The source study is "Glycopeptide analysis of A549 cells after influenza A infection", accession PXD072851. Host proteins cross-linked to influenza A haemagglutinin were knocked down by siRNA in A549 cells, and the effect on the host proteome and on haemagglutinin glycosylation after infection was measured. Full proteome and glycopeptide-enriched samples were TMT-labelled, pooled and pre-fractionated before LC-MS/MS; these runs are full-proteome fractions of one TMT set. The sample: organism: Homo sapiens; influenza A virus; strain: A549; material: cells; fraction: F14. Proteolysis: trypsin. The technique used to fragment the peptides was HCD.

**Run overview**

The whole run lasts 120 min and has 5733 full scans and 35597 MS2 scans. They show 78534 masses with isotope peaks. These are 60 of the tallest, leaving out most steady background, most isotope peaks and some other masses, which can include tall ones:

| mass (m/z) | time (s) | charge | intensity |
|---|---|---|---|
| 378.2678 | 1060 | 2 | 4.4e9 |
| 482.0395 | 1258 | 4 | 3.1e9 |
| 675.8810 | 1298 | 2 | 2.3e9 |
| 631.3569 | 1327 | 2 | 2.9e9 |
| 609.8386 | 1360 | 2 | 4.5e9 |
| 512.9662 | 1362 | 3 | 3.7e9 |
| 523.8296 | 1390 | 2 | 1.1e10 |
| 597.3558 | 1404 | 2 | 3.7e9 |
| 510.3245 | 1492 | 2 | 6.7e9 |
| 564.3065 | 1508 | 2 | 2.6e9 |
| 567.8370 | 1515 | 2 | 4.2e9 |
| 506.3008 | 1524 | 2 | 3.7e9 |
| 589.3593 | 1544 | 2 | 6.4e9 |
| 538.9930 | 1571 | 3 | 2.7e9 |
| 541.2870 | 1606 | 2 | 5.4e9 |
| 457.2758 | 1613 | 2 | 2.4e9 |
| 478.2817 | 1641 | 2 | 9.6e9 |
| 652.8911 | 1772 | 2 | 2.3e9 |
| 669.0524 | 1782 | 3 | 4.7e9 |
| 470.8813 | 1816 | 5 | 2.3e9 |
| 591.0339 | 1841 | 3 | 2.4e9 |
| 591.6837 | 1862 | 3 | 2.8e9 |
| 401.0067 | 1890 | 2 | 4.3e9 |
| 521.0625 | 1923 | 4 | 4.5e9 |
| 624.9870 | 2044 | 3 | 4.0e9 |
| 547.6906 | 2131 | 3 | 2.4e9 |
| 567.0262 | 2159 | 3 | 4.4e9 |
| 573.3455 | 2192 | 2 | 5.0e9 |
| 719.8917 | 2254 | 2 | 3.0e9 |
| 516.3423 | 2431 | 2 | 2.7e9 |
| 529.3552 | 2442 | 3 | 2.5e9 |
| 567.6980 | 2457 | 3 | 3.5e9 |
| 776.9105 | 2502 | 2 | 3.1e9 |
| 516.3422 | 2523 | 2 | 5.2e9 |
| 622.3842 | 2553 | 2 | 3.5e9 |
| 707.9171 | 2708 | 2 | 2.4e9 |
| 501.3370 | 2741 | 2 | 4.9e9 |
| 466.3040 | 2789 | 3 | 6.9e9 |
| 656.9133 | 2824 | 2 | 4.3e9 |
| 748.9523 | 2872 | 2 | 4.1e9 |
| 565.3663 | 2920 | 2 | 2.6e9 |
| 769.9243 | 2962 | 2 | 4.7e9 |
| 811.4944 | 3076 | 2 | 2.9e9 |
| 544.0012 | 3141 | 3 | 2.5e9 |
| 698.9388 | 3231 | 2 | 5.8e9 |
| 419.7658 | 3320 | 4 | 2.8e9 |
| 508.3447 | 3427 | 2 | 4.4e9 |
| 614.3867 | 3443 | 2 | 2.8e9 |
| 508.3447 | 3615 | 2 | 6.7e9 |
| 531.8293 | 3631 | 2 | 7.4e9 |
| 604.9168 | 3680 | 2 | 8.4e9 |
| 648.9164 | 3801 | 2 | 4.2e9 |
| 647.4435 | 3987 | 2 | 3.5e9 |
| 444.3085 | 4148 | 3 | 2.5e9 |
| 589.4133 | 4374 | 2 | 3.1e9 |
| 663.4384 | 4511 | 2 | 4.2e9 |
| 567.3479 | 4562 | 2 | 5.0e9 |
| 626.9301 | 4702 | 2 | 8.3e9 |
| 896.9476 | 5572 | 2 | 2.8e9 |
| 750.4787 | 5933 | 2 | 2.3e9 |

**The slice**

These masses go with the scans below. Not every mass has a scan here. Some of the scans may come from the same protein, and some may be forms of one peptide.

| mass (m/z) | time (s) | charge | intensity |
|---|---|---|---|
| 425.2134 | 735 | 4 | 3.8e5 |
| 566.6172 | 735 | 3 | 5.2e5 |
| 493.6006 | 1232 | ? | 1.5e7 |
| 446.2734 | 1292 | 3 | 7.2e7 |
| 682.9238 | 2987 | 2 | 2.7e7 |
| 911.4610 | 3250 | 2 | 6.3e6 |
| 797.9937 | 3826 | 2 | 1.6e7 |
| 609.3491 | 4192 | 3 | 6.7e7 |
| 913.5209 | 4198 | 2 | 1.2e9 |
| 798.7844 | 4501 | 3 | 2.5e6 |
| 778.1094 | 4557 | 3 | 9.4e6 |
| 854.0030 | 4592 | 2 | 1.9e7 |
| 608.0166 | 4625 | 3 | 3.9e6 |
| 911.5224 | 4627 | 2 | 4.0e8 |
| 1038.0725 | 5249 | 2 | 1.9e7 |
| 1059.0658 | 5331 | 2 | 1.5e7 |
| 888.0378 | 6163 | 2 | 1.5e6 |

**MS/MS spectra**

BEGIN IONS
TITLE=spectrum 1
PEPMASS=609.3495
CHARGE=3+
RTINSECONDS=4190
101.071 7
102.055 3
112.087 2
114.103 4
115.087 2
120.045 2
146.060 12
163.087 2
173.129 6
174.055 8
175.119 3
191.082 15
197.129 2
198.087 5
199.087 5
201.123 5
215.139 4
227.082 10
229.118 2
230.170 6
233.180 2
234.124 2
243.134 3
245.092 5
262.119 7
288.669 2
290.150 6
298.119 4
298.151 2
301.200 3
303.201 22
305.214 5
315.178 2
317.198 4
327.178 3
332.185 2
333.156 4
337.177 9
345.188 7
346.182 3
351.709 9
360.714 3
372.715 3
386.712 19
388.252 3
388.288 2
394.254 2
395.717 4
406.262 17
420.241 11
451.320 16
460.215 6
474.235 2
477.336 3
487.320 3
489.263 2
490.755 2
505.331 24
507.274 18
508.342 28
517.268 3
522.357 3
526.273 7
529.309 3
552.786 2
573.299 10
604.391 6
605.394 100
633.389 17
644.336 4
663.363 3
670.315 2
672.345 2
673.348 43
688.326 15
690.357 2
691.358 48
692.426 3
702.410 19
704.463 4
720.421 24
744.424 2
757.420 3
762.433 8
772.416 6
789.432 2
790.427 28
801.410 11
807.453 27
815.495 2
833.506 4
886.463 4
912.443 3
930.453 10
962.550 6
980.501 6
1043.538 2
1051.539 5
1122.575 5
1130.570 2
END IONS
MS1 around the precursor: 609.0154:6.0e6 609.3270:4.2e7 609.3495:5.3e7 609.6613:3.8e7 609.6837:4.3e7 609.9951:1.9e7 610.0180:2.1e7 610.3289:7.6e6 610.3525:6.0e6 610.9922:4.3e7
Fragment matches:
451.320 y1 +K(+304.21)
508.342 y2 +G
605.394 y3 +P
303.201 y3(2+)
704.463 y4 +V
388.252 y5(2+) +A
420.241 b1 +(+304.21)-D
507.274 b2 +S
691.358 b4 +PS
790.427 b5 +V
980.501 b6 +W(+3.99)
1051.539 b7 +A
1122.575 b8 +A
489.263 b2-H2O
673.348 b4-H2O
772.416 b5-H2O
663.363 a4
762.433 a5
197.129 internal VP
234.124 internal W(+3.99)A-CO
262.119 internal W(+3.99)A
290.150 internal VW(+3.99)
333.156 internal W(+3.99)AA
474.235 internal PSVW(+3.99)
305.214 intact tag
Proposed sequence: (+304.21)-DSPSVW(+3.99)AAVPGK(+304.21) (high)
From: Profilin-1 (PFN1, P07737)

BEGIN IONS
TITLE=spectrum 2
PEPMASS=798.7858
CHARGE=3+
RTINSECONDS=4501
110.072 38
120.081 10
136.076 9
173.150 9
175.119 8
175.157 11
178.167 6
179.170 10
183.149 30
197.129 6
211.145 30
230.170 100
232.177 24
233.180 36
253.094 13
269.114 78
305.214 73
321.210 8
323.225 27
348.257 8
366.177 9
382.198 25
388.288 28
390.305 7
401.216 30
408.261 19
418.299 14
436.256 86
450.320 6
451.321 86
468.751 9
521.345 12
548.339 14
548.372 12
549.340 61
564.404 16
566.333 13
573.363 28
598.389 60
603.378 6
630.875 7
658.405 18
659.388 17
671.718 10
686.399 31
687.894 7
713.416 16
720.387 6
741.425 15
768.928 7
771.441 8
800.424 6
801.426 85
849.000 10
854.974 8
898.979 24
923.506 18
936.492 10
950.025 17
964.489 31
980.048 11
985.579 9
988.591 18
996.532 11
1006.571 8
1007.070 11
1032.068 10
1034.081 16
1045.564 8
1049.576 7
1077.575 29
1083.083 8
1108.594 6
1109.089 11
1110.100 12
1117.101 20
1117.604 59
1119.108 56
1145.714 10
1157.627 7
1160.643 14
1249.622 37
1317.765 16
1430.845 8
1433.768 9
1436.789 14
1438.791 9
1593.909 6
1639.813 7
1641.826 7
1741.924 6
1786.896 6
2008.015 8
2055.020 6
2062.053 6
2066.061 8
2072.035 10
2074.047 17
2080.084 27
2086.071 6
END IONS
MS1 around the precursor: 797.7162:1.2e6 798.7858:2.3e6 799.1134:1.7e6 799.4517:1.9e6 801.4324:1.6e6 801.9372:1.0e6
Fragment matches:
451.321 y1 +K(+304.21)
598.389 y2 +F
713.416 y3 +D
1145.714 y4 +K(+304.21)
573.363 y4(2+)
630.875 y5(2+) +D
1317.765 y6 +G
659.388 y6(2+)
1430.845 y7 +I
1593.909 y8 +Y
854.974 y9(2+) +D
923.506 y10(2+) +H
980.048 y11(2+) +L
436.256 b1 +(+304.21)-M
549.340 b2 +L
686.399 b3 +H
801.426 b4 +D
401.216 b4(2+)
964.489 b5 +Y
1077.575 b6 +I
1249.622 b8 +GD
898.979 b10(2+) +K(+304.21)D
408.261 a1
521.345 a2
658.405 a3
936.492 a5
1049.576 a6
253.094 internal HD
366.177 internal LHD
548.339 internal DK(+304.21)
720.387 internal GDK(+304.21)D
110.072 H immonium
120.081 F immonium
136.076 Y immonium
305.214 intact tag
Proposed sequence: (+304.21)-MLHDYIGDK(+304.21)DFK(+304.21) (very high)
From: Puromycin-sensitive aminopeptidase (NPEPPS, P55786) (or a close relative)

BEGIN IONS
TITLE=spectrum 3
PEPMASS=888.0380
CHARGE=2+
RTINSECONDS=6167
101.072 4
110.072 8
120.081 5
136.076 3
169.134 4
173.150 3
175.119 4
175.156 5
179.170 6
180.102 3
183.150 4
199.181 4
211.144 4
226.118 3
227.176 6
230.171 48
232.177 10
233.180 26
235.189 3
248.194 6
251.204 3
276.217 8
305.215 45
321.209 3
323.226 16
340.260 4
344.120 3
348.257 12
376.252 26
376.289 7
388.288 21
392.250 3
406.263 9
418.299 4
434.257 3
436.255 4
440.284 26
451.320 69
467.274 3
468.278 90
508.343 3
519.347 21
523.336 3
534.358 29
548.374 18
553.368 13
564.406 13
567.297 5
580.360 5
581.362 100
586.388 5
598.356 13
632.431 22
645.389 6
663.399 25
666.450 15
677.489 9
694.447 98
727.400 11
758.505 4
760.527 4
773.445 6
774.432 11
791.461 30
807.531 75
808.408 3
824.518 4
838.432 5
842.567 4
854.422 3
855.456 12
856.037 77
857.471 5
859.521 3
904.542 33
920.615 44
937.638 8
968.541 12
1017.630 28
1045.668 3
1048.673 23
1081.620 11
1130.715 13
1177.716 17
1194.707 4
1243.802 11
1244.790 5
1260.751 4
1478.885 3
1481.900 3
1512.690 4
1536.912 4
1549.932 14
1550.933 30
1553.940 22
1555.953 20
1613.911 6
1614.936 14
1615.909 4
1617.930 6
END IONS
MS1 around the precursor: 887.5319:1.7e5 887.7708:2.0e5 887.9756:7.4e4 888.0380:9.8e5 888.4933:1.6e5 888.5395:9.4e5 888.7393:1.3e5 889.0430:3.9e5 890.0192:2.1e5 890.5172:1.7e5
Fragment matches:
451.320 y1 +K(+304.21)
598.356 y2 +M(+15.99)
727.400 y3 +E
855.456 y4 +Q
968.541 y5 +L
1081.620 y6 +L
1194.707 y7 +I
468.278 b1 +(+304.21)-Y
581.362 b2 +L
694.447 b3 +I
807.531 b4 +L
920.615 b5 +L
1048.673 b6 +Q
1177.716 b7 +E
534.358 y2-CH4SO
663.399 y3-CH4SO
791.461 y4-CH4SO
838.432 y4-NH3
904.542 y5-CH4SO
1017.630 y6-CH4SO
1130.715 y7-CH4SO
1243.802 y8-CH4SO
645.389 y8-H2O(2+)
1260.751 b8-CH4SO
440.284 a1
553.368 a2
666.450 a3
856.037 precursor-CH4SO(2+)
199.181 internal LI-CO
227.176 internal LI
340.260 internal LIL
101.072 Q immonium
136.076 Y immonium
305.215 intact tag
Proposed sequence: (+304.21)-YLILLQEM(+15.99)K(+304.21) (very high)
From: TBC1 domain family member 2B (TBC1D2B, Q9UPU7)

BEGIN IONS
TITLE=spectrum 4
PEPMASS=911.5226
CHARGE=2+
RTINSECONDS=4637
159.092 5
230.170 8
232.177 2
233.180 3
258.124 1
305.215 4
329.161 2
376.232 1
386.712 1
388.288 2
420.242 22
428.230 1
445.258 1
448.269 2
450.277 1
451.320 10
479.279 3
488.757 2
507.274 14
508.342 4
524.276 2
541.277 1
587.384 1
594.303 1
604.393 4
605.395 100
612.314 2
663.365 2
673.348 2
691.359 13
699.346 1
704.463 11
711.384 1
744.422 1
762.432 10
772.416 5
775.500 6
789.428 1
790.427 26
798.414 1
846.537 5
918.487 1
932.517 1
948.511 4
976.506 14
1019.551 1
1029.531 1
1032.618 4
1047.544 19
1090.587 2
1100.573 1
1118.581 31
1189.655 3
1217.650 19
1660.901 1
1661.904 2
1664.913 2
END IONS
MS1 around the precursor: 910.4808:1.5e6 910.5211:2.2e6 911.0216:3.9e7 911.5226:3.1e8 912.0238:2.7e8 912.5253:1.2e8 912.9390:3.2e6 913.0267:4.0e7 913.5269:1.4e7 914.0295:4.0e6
Against scan 1, this peptide measures about 4.00 Da lighter. The peaks in common include scan 1's b1, b2, b4, b5, y1, y2, y3 and y4. Moved by the same mass: that scan's b6 to 976.506, b7 to 1047.544, b8 to 1118.581.
Fragment matches:
451.320 y1 +K(+304.21)
508.342 y2 +G
605.395 y3 +P
704.463 y4 +V
775.500 y5 +A
846.537 y6 +A
1032.618 y7 +W
420.242 b1 +(+304.21)-D
507.274 b2 +S
691.359 b4 +PS
790.427 b5 +V
976.506 b6 +W
1047.544 b7 +A
1118.581 b8 +A
1217.650 b9 +V
587.384 y3-H2O
673.348 b4-H2O
772.416 b5-H2O
1029.531 b7-H2O
1100.573 b8-H2O
479.279 a2
663.365 a4
762.432 a5
948.511 a6
1019.551 a7
1090.587 a8
1189.655 a9
258.124 internal WA
329.161 internal WAA
428.230 internal VWAA
541.277 internal PSVWA
612.314 internal PSVWAA
159.092 W immonium
305.215 intact tag
Proposed sequence: (+304.21)-DSPSVWAAVPGK(+304.21) (very high)
From: Profilin-1 (PFN1, P07737)

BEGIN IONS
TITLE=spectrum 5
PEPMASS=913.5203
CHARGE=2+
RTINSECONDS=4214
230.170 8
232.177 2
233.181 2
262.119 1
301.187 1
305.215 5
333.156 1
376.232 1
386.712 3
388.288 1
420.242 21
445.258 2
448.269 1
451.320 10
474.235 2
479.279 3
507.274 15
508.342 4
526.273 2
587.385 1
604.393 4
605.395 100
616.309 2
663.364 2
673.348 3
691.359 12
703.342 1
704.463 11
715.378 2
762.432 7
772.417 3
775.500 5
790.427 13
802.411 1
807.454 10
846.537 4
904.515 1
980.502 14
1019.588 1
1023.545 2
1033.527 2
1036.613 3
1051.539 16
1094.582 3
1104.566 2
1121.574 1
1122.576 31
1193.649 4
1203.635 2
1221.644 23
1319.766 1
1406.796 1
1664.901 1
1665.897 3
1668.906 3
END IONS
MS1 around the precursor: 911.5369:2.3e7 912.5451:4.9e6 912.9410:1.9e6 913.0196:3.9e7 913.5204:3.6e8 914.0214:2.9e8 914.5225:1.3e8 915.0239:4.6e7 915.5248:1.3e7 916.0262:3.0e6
The same neutral mass as scan 1, at another charge and at about the same time. Shared peaks include that scan's b5, b6, b7, b8, y1, y2, y3 and y4.
Fragment matches:
451.320 y1 +K(+304.21)
508.342 y2 +G
605.395 y3 +P
704.463 y4 +V
775.500 y5 +A
846.537 y6 +A
1036.613 y7 +W(+3.99)
1319.766 y10 +PSV
1406.796 y11 +S
420.242 b1 +(+304.21)-D
507.274 b2 +S
691.359 b4 +PS
790.427 b5 +V
980.502 b6 +W(+3.99)
1051.539 b7 +A
1122.576 b8 +A
1221.644 b9 +V
587.385 y3-H2O
1019.588 y7-NH3
673.348 b4-H2O
772.417 b5-H2O
1033.527 b7-H2O
1104.566 b8-H2O
1203.635 b9-H2O
479.279 a2
663.364 a4
762.432 a5
1023.545 a7
1094.582 a8
1193.649 a9
904.515 precursor-H2O(2+)
262.119 internal W(+3.99)A
333.156 internal W(+3.99)AA
474.235 internal PSVW(+3.99)
616.309 internal PSVW(+3.99)AA
305.215 intact tag
Proposed sequence: (+304.21)-DSPSVW(+3.99)AAVPGK(+304.21) (high)
From: Profilin-1 (PFN1, P07737)

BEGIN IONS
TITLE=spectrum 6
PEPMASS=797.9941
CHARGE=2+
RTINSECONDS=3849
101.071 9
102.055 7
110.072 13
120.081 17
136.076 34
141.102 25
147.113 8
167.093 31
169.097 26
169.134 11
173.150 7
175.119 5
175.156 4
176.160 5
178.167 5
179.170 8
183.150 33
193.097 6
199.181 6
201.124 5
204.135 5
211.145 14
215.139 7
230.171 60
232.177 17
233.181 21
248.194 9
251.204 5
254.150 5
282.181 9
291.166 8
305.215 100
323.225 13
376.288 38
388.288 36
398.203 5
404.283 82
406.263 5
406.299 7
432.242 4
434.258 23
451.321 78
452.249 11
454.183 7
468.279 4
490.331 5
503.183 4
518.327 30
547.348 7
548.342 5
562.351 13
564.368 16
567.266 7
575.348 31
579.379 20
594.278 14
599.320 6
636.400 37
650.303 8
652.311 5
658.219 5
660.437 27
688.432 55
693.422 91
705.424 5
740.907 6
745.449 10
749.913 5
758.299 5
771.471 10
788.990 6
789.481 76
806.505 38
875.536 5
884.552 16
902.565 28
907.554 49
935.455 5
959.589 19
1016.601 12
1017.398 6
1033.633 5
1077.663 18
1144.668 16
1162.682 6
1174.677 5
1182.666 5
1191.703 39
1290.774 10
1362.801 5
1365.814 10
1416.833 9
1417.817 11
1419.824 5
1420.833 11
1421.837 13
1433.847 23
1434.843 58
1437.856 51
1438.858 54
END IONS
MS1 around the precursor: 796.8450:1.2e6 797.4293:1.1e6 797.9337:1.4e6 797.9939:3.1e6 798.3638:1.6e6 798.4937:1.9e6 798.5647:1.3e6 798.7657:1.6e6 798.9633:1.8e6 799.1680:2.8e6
Fragment matches:
451.321 y1 +K(+304.21)
579.379 y2 +Q
636.400 y3 +G
693.422 y4 +G
806.505 y5 +L
907.554 y6 +T
1077.663 y8 +GL
1191.703 y9 +N
404.283 b1 +(+304.21)-V
518.327 b2 +N
575.348 b3 +G
688.432 b4 +L
789.481 b5 +T
902.565 b6 +L
959.589 b7 +G
1016.601 b8 +G
1144.668 b9 +Q
562.351 y2-NH3
1174.677 y9-NH3
771.471 b5-H2O
884.552 b6-H2O
376.288 a1
490.331 a2
547.348 a3
660.437 a4
788.990 precursor-H2O(2+)
215.139 internal LT
101.071 Q immonium
305.215 intact tag
Proposed sequence: (+304.21)-VNGLTLGGQK(+304.21) (very high)
From: Profilin-1 (PFN1, P07737)

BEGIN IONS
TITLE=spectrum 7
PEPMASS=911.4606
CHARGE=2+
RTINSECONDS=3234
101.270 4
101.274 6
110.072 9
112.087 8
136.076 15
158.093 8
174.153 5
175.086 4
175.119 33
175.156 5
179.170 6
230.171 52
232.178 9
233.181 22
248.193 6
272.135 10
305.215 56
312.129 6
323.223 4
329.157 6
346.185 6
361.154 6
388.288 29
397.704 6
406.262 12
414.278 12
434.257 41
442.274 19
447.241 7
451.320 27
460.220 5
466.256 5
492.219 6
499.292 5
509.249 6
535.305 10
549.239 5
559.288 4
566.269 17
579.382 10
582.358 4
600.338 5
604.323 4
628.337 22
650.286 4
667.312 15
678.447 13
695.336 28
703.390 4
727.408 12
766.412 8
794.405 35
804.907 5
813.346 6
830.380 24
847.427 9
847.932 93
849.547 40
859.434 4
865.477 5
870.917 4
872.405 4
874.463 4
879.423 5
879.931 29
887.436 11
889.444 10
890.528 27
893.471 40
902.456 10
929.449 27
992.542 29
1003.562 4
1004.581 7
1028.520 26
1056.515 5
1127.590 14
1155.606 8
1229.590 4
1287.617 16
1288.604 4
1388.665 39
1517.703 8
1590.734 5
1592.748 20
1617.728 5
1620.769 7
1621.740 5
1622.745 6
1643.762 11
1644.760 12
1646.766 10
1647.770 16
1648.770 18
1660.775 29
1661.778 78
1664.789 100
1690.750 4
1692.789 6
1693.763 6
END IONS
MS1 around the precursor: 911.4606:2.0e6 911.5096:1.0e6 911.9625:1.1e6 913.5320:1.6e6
Fragment matches:
175.119 y1 +R
346.185 y3 +GN
509.249 y4 +Y
566.269 y5 +G
667.312 y6 +T
830.380 y7 +Y
929.449 y8 +V
1028.520 y9 +V
1127.590 y10 +V
1287.617 y11 +C(+57.02)
1388.665 y12 +T
434.257 b1 +(+304.21)-E
535.305 b2 +T
695.336 b3 +C(+57.02)
794.405 b4 +V
893.471 b5 +V
992.542 b6 +V
1155.606 b7 +Y
158.093 y1-NH3
272.135 y2-NH3
329.157 y3-NH3
492.219 y4-NH3
549.239 y5-NH3
650.286 y6-NH3
813.346 y7-NH3
406.262 a1
766.412 a4
865.477 a5
902.456 precursor-H2O(2+)
361.154 internal TC(+57.02)V
460.220 internal TC(+57.02)VV
112.087 R-NH3 immonium
136.076 Y immonium
305.215 intact tag
Proposed sequence: (+304.21)-ETC(+57.02)VVVYTGYGNR (very high)
From: Survival motor neuron protein (SMN1, Q16637)

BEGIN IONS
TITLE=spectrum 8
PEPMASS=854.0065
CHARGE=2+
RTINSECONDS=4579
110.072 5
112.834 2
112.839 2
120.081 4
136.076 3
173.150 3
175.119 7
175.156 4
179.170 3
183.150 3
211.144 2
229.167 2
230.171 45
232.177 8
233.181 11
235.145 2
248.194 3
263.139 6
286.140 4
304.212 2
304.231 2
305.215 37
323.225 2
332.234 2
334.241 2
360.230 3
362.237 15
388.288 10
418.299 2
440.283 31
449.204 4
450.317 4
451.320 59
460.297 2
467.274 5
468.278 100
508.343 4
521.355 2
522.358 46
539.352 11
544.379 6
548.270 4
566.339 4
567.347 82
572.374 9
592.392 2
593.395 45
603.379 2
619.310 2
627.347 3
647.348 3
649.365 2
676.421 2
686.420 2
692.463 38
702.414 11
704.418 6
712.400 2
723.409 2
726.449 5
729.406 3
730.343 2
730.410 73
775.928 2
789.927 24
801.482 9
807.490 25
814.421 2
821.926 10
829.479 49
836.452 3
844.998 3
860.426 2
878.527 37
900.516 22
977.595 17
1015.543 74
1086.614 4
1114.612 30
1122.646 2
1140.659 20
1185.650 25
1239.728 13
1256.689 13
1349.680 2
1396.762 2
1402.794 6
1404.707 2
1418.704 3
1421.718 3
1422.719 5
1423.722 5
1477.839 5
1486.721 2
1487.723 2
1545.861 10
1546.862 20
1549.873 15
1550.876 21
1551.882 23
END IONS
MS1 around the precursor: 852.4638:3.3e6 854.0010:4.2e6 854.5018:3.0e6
Fragment matches:
451.320 y1 +K(+304.21)
522.358 y2 +A
593.395 y3 +A
692.463 y4 +V
807.490 y5 +D
878.527 y6 +A
977.595 y7 +V
1140.659 y8 +Y
1239.728 y9 +V
468.278 b1 +(+304.21)-Y
567.347 b2 +V
730.410 b3 +Y
829.479 b4 +V
900.516 b5 +A
1015.543 b6 +D
1114.612 b7 +V
1185.650 b8 +A
1256.689 b9 +A
1122.646 y8-H2O
712.400 b3-H2O
440.283 a1
539.352 a2
702.414 a3
801.482 a4
1086.614 a7
844.998 precursor-H2O(2+)
235.145 internal VY-CO
263.139 internal VY
286.140 internal VAD
449.204 internal YVAD
136.076 Y immonium
305.215 intact tag
Proposed sequence: (+304.21)-YVYVADVAAK(+304.21) (very high)
From: Serum paraoxonase/lactonase 3 (PON3, Q15166)

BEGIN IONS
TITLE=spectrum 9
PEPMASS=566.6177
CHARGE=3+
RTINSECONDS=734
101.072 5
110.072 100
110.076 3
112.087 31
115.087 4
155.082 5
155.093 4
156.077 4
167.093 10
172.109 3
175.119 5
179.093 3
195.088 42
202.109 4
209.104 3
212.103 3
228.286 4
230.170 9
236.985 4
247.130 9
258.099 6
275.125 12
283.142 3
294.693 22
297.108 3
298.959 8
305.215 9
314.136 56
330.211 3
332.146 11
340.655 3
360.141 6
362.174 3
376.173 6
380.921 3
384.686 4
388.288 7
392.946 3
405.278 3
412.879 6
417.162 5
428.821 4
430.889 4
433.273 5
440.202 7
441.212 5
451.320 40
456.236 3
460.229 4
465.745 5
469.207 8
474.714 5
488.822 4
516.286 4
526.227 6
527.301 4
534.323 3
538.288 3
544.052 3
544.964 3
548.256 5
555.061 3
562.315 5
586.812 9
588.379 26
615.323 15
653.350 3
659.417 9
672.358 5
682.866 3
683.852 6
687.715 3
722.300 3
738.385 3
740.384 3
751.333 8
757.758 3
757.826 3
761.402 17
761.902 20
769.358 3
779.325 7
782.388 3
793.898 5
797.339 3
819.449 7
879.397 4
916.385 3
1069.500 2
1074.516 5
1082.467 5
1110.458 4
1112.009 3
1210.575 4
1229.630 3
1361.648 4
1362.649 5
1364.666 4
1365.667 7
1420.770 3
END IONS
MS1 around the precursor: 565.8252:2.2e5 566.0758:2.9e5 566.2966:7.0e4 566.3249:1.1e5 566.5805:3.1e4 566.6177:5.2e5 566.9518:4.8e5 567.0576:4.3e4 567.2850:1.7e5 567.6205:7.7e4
Fragment matches:
451.320 y1 +K(+304.21)
588.379 y2 +H
294.693 y2(2+)
659.417 y3 +A
330.211 y3(2+)
819.449 y4 +C(+57.02)
538.288 y7(2+) +GAQ
586.812 y8(2+) +P
1229.630 y9 +G
615.323 y9(2+)
683.852 y10(2+) +H
456.236 y10(3+)
195.088 b2 +HG
332.146 b3 +H
469.207 b4 +H
526.227 b5 +G
340.655 b7(2+) +PG
751.333 b8 +A
376.173 b8(2+)
879.397 b9 +Q
440.202 b9(2+)
1110.458 b11 +C(+57.02)A
465.745 y5-NH3(2+)
314.136 b3-H2O
167.093 a2
441.212 a4
1082.467 a11
155.082 internal GP
209.104 internal AH
212.103 internal GPG
247.130 internal HH-CO
275.125 internal HH
283.142 internal GPGA
101.072 Q immonium
110.072 H immonium
305.215 intact tag
Proposed sequence: HGHHGPGAQC(+57.02)AHK(+304.21) (very high)
From: Dolichyl-diphosphooligosaccharide--protein glycosyltransferase subunit STT3B (STT3B, Q8TCJ2)

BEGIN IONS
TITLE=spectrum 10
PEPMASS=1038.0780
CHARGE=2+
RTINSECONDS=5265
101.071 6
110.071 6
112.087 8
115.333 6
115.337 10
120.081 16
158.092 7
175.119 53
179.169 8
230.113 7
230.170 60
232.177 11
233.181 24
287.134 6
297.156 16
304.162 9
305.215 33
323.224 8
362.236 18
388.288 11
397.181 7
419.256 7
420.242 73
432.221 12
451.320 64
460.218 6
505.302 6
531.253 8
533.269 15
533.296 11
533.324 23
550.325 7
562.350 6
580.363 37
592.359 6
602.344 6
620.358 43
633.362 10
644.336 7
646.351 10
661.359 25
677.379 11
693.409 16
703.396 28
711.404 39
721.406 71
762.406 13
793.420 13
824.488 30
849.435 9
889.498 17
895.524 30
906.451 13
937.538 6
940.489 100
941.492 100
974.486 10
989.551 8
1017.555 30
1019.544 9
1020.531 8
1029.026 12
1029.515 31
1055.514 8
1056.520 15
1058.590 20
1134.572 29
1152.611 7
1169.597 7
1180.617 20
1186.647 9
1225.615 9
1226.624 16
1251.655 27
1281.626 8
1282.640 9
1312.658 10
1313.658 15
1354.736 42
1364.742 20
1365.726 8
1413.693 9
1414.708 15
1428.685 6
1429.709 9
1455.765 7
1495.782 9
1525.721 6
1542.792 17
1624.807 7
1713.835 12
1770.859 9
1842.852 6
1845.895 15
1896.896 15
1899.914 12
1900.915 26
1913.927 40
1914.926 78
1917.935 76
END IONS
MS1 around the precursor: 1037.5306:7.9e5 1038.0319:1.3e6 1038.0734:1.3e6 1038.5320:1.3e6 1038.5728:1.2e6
Fragment matches:
451.320 y1 +K(+304.21)
580.363 y2 +E
711.404 y3 +M
824.488 y4 +L
895.524 y5 +A
1058.590 y6 +Y
1186.647 y7 +Q
1354.736 y9 +PA
420.242 b1 +(+304.21)-D
533.324 b2 +L
620.358 b3 +S
721.406 b4 +T
889.498 b6 +PA
1017.555 b7 +Q
1180.617 b8 +Y
1251.655 b9 +A
1364.742 b10 +L
1495.782 b11 +M
562.350 y2-H2O
602.344 b3-H2O
703.396 b4-H2O
592.359 a3
693.409 a4
297.156 internal PAQ
460.218 internal PAQY
531.253 internal PAQYA
644.336 internal PAQYAL
101.071 Q immonium
305.215 intact tag
Proposed sequence: (+304.21)-DLSTPAQYALMEK(+304.21) (high)
From: Ras-related protein Rab-34 (RAB34, Q9BZG1)
Looks chimeric with: (+304.21)-GGNQTSGIDFFITQER, charge 2, m/z 1037.53; its peaks: y1 175.119, y2 304.162, b2 419.256, y3 432.221, y4 533.269, y5 646.351, b4 661.359, b5 762.406, y6 793.420, b6 849.435, y7 940.489, b8 1019.544, y8 1055.514, b9 1134.572, y10 1225.615, y11 1312.658, y12 1413.693

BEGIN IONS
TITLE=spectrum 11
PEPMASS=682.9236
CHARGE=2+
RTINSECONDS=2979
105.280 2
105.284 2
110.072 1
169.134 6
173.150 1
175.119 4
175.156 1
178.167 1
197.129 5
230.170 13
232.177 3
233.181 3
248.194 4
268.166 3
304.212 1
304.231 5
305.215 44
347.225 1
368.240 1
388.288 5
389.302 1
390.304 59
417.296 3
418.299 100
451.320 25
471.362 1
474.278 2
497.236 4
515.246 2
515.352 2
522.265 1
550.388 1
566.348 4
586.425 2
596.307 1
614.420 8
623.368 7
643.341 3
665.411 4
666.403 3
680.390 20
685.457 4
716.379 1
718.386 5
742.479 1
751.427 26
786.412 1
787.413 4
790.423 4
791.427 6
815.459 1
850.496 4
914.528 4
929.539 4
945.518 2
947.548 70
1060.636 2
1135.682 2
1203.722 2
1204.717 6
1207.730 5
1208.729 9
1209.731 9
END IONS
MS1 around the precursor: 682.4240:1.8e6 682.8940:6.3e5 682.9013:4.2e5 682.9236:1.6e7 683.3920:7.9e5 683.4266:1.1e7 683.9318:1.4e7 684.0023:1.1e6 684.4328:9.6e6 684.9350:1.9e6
Fragment matches:
451.320 y1 +K(+304.21)
566.348 y2 +D
623.368 y3 +G
680.390 y4 +G
751.427 y5 +A
850.496 y6 +V
947.548 y7 +P
474.278 y7(2+)
418.299 b1 +(+304.21)-I
515.352 b2 +P
614.420 b3 +V
685.457 b4 +A
742.479 b5 +G
914.528 b7 +GD
929.539 y7-H2O
390.304 a1
586.425 a3
169.134 internal PV-CO
197.129 internal PV
268.166 internal PVA
497.236 internal PVAGGD
305.215 intact tag
Proposed sequence: (+304.21)-IPVAGGDK(+304.21) (very high)
From: Cyclin-T1 (CCNT1, O60563)

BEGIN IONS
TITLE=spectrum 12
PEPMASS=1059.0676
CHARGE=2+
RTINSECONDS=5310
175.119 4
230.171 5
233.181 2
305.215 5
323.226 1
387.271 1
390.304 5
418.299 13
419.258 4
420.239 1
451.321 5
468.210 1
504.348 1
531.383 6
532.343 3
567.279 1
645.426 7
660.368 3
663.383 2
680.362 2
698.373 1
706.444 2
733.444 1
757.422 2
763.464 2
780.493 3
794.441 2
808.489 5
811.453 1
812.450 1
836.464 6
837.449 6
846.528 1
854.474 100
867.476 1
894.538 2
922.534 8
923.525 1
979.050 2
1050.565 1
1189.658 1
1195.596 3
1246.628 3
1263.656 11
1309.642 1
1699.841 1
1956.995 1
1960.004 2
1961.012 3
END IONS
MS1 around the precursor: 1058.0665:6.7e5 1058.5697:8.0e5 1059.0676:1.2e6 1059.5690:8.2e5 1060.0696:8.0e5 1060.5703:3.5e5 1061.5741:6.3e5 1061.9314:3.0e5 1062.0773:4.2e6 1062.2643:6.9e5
Fragment matches:
175.119 y1 +R
387.271 y3 +VL
660.368 y6 +GSE
757.422 y7 +P
854.474 y8 +P
1195.596 y11 +PED
1309.642 y12 +N
1699.841 y15 +LNY
418.299 b1 +(+304.21)-L
531.383 b2 +L
645.426 b3 +N
808.489 b4 +Y
922.534 b5 +N
1263.656 b8 +PED
836.464 y8-H2O
837.449 y8-NH3
1246.628 b8-NH3
390.304 a1
780.493 a4
894.538 a5
468.210 internal PPGSE
567.279 internal PPGSEV
305.215 intact tag
Proposed sequence: (+304.21)-LLNYNPEDPPGSEVLR (very high)
From: Serum paraoxonase/lactonase 3 (PON3, Q15166)

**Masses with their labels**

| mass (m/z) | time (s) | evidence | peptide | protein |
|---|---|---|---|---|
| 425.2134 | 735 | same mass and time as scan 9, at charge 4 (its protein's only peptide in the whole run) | HGHHGPGAQC(+57.02)AHK(+304.21) | STT3B (rests on one peptide) |
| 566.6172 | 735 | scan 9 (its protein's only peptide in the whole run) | HGHHGPGAQC(+57.02)AHK(+304.21) | STT3B (rests on one peptide) |
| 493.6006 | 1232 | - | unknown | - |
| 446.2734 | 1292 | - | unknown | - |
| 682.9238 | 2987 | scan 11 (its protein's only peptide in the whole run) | (+304.21)-IPVAGGDK(+304.21) | CCNT1 (rests on one peptide) |
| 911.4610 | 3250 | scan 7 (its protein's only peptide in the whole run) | (+304.21)-ETC(+57.02)VVVYTGYGNR | SMN1 (rests on one peptide) |
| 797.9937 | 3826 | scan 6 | (+304.21)-VNGLTLGGQK(+304.21) | PFN1 |
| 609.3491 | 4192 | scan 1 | (+304.21)-DSPSVW(+3.99)AAVPGK(+304.21) | PFN1 |
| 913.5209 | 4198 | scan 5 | (+304.21)-DSPSVW(+3.99)AAVPGK(+304.21) | PFN1 |
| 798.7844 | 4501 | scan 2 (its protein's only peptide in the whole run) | (+304.21)-MLHDYIGDK(+304.21)DFK(+304.21) | NPEPPS (or a close relative) (rests on one peptide) |
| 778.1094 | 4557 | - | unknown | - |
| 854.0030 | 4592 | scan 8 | (+304.21)-YVYVADVAAK(+304.21) | PON3 |
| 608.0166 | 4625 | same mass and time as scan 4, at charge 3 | (+304.21)-DSPSVWAAVPGK(+304.21) | PFN1 |
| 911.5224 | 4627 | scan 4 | (+304.21)-DSPSVWAAVPGK(+304.21) | PFN1 |
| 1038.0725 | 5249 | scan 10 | (+304.21)-DLSTPAQYALMEK(+304.21) | RAB34 |
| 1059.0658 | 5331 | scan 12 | (+304.21)-LLNYNPEDPPGSEVLR | PON3 |
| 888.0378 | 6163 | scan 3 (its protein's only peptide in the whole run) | (+304.21)-YLILLQEM(+15.99)K(+304.21) | TBC1D2B (rests on one peptide) |

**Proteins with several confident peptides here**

- Scans 1, 4, 5 and 6: 2 peptides of Profilin-1 (PFN1, P07737). These scans cover residues 27-38 and 61-70 of its 140 residues.
- Scans 8 and 12: 2 peptides of Serum paraoxonase/lactonase 3 (PON3, Q15166). These scans cover residues 233-242 and 290-305 of its 354 residues.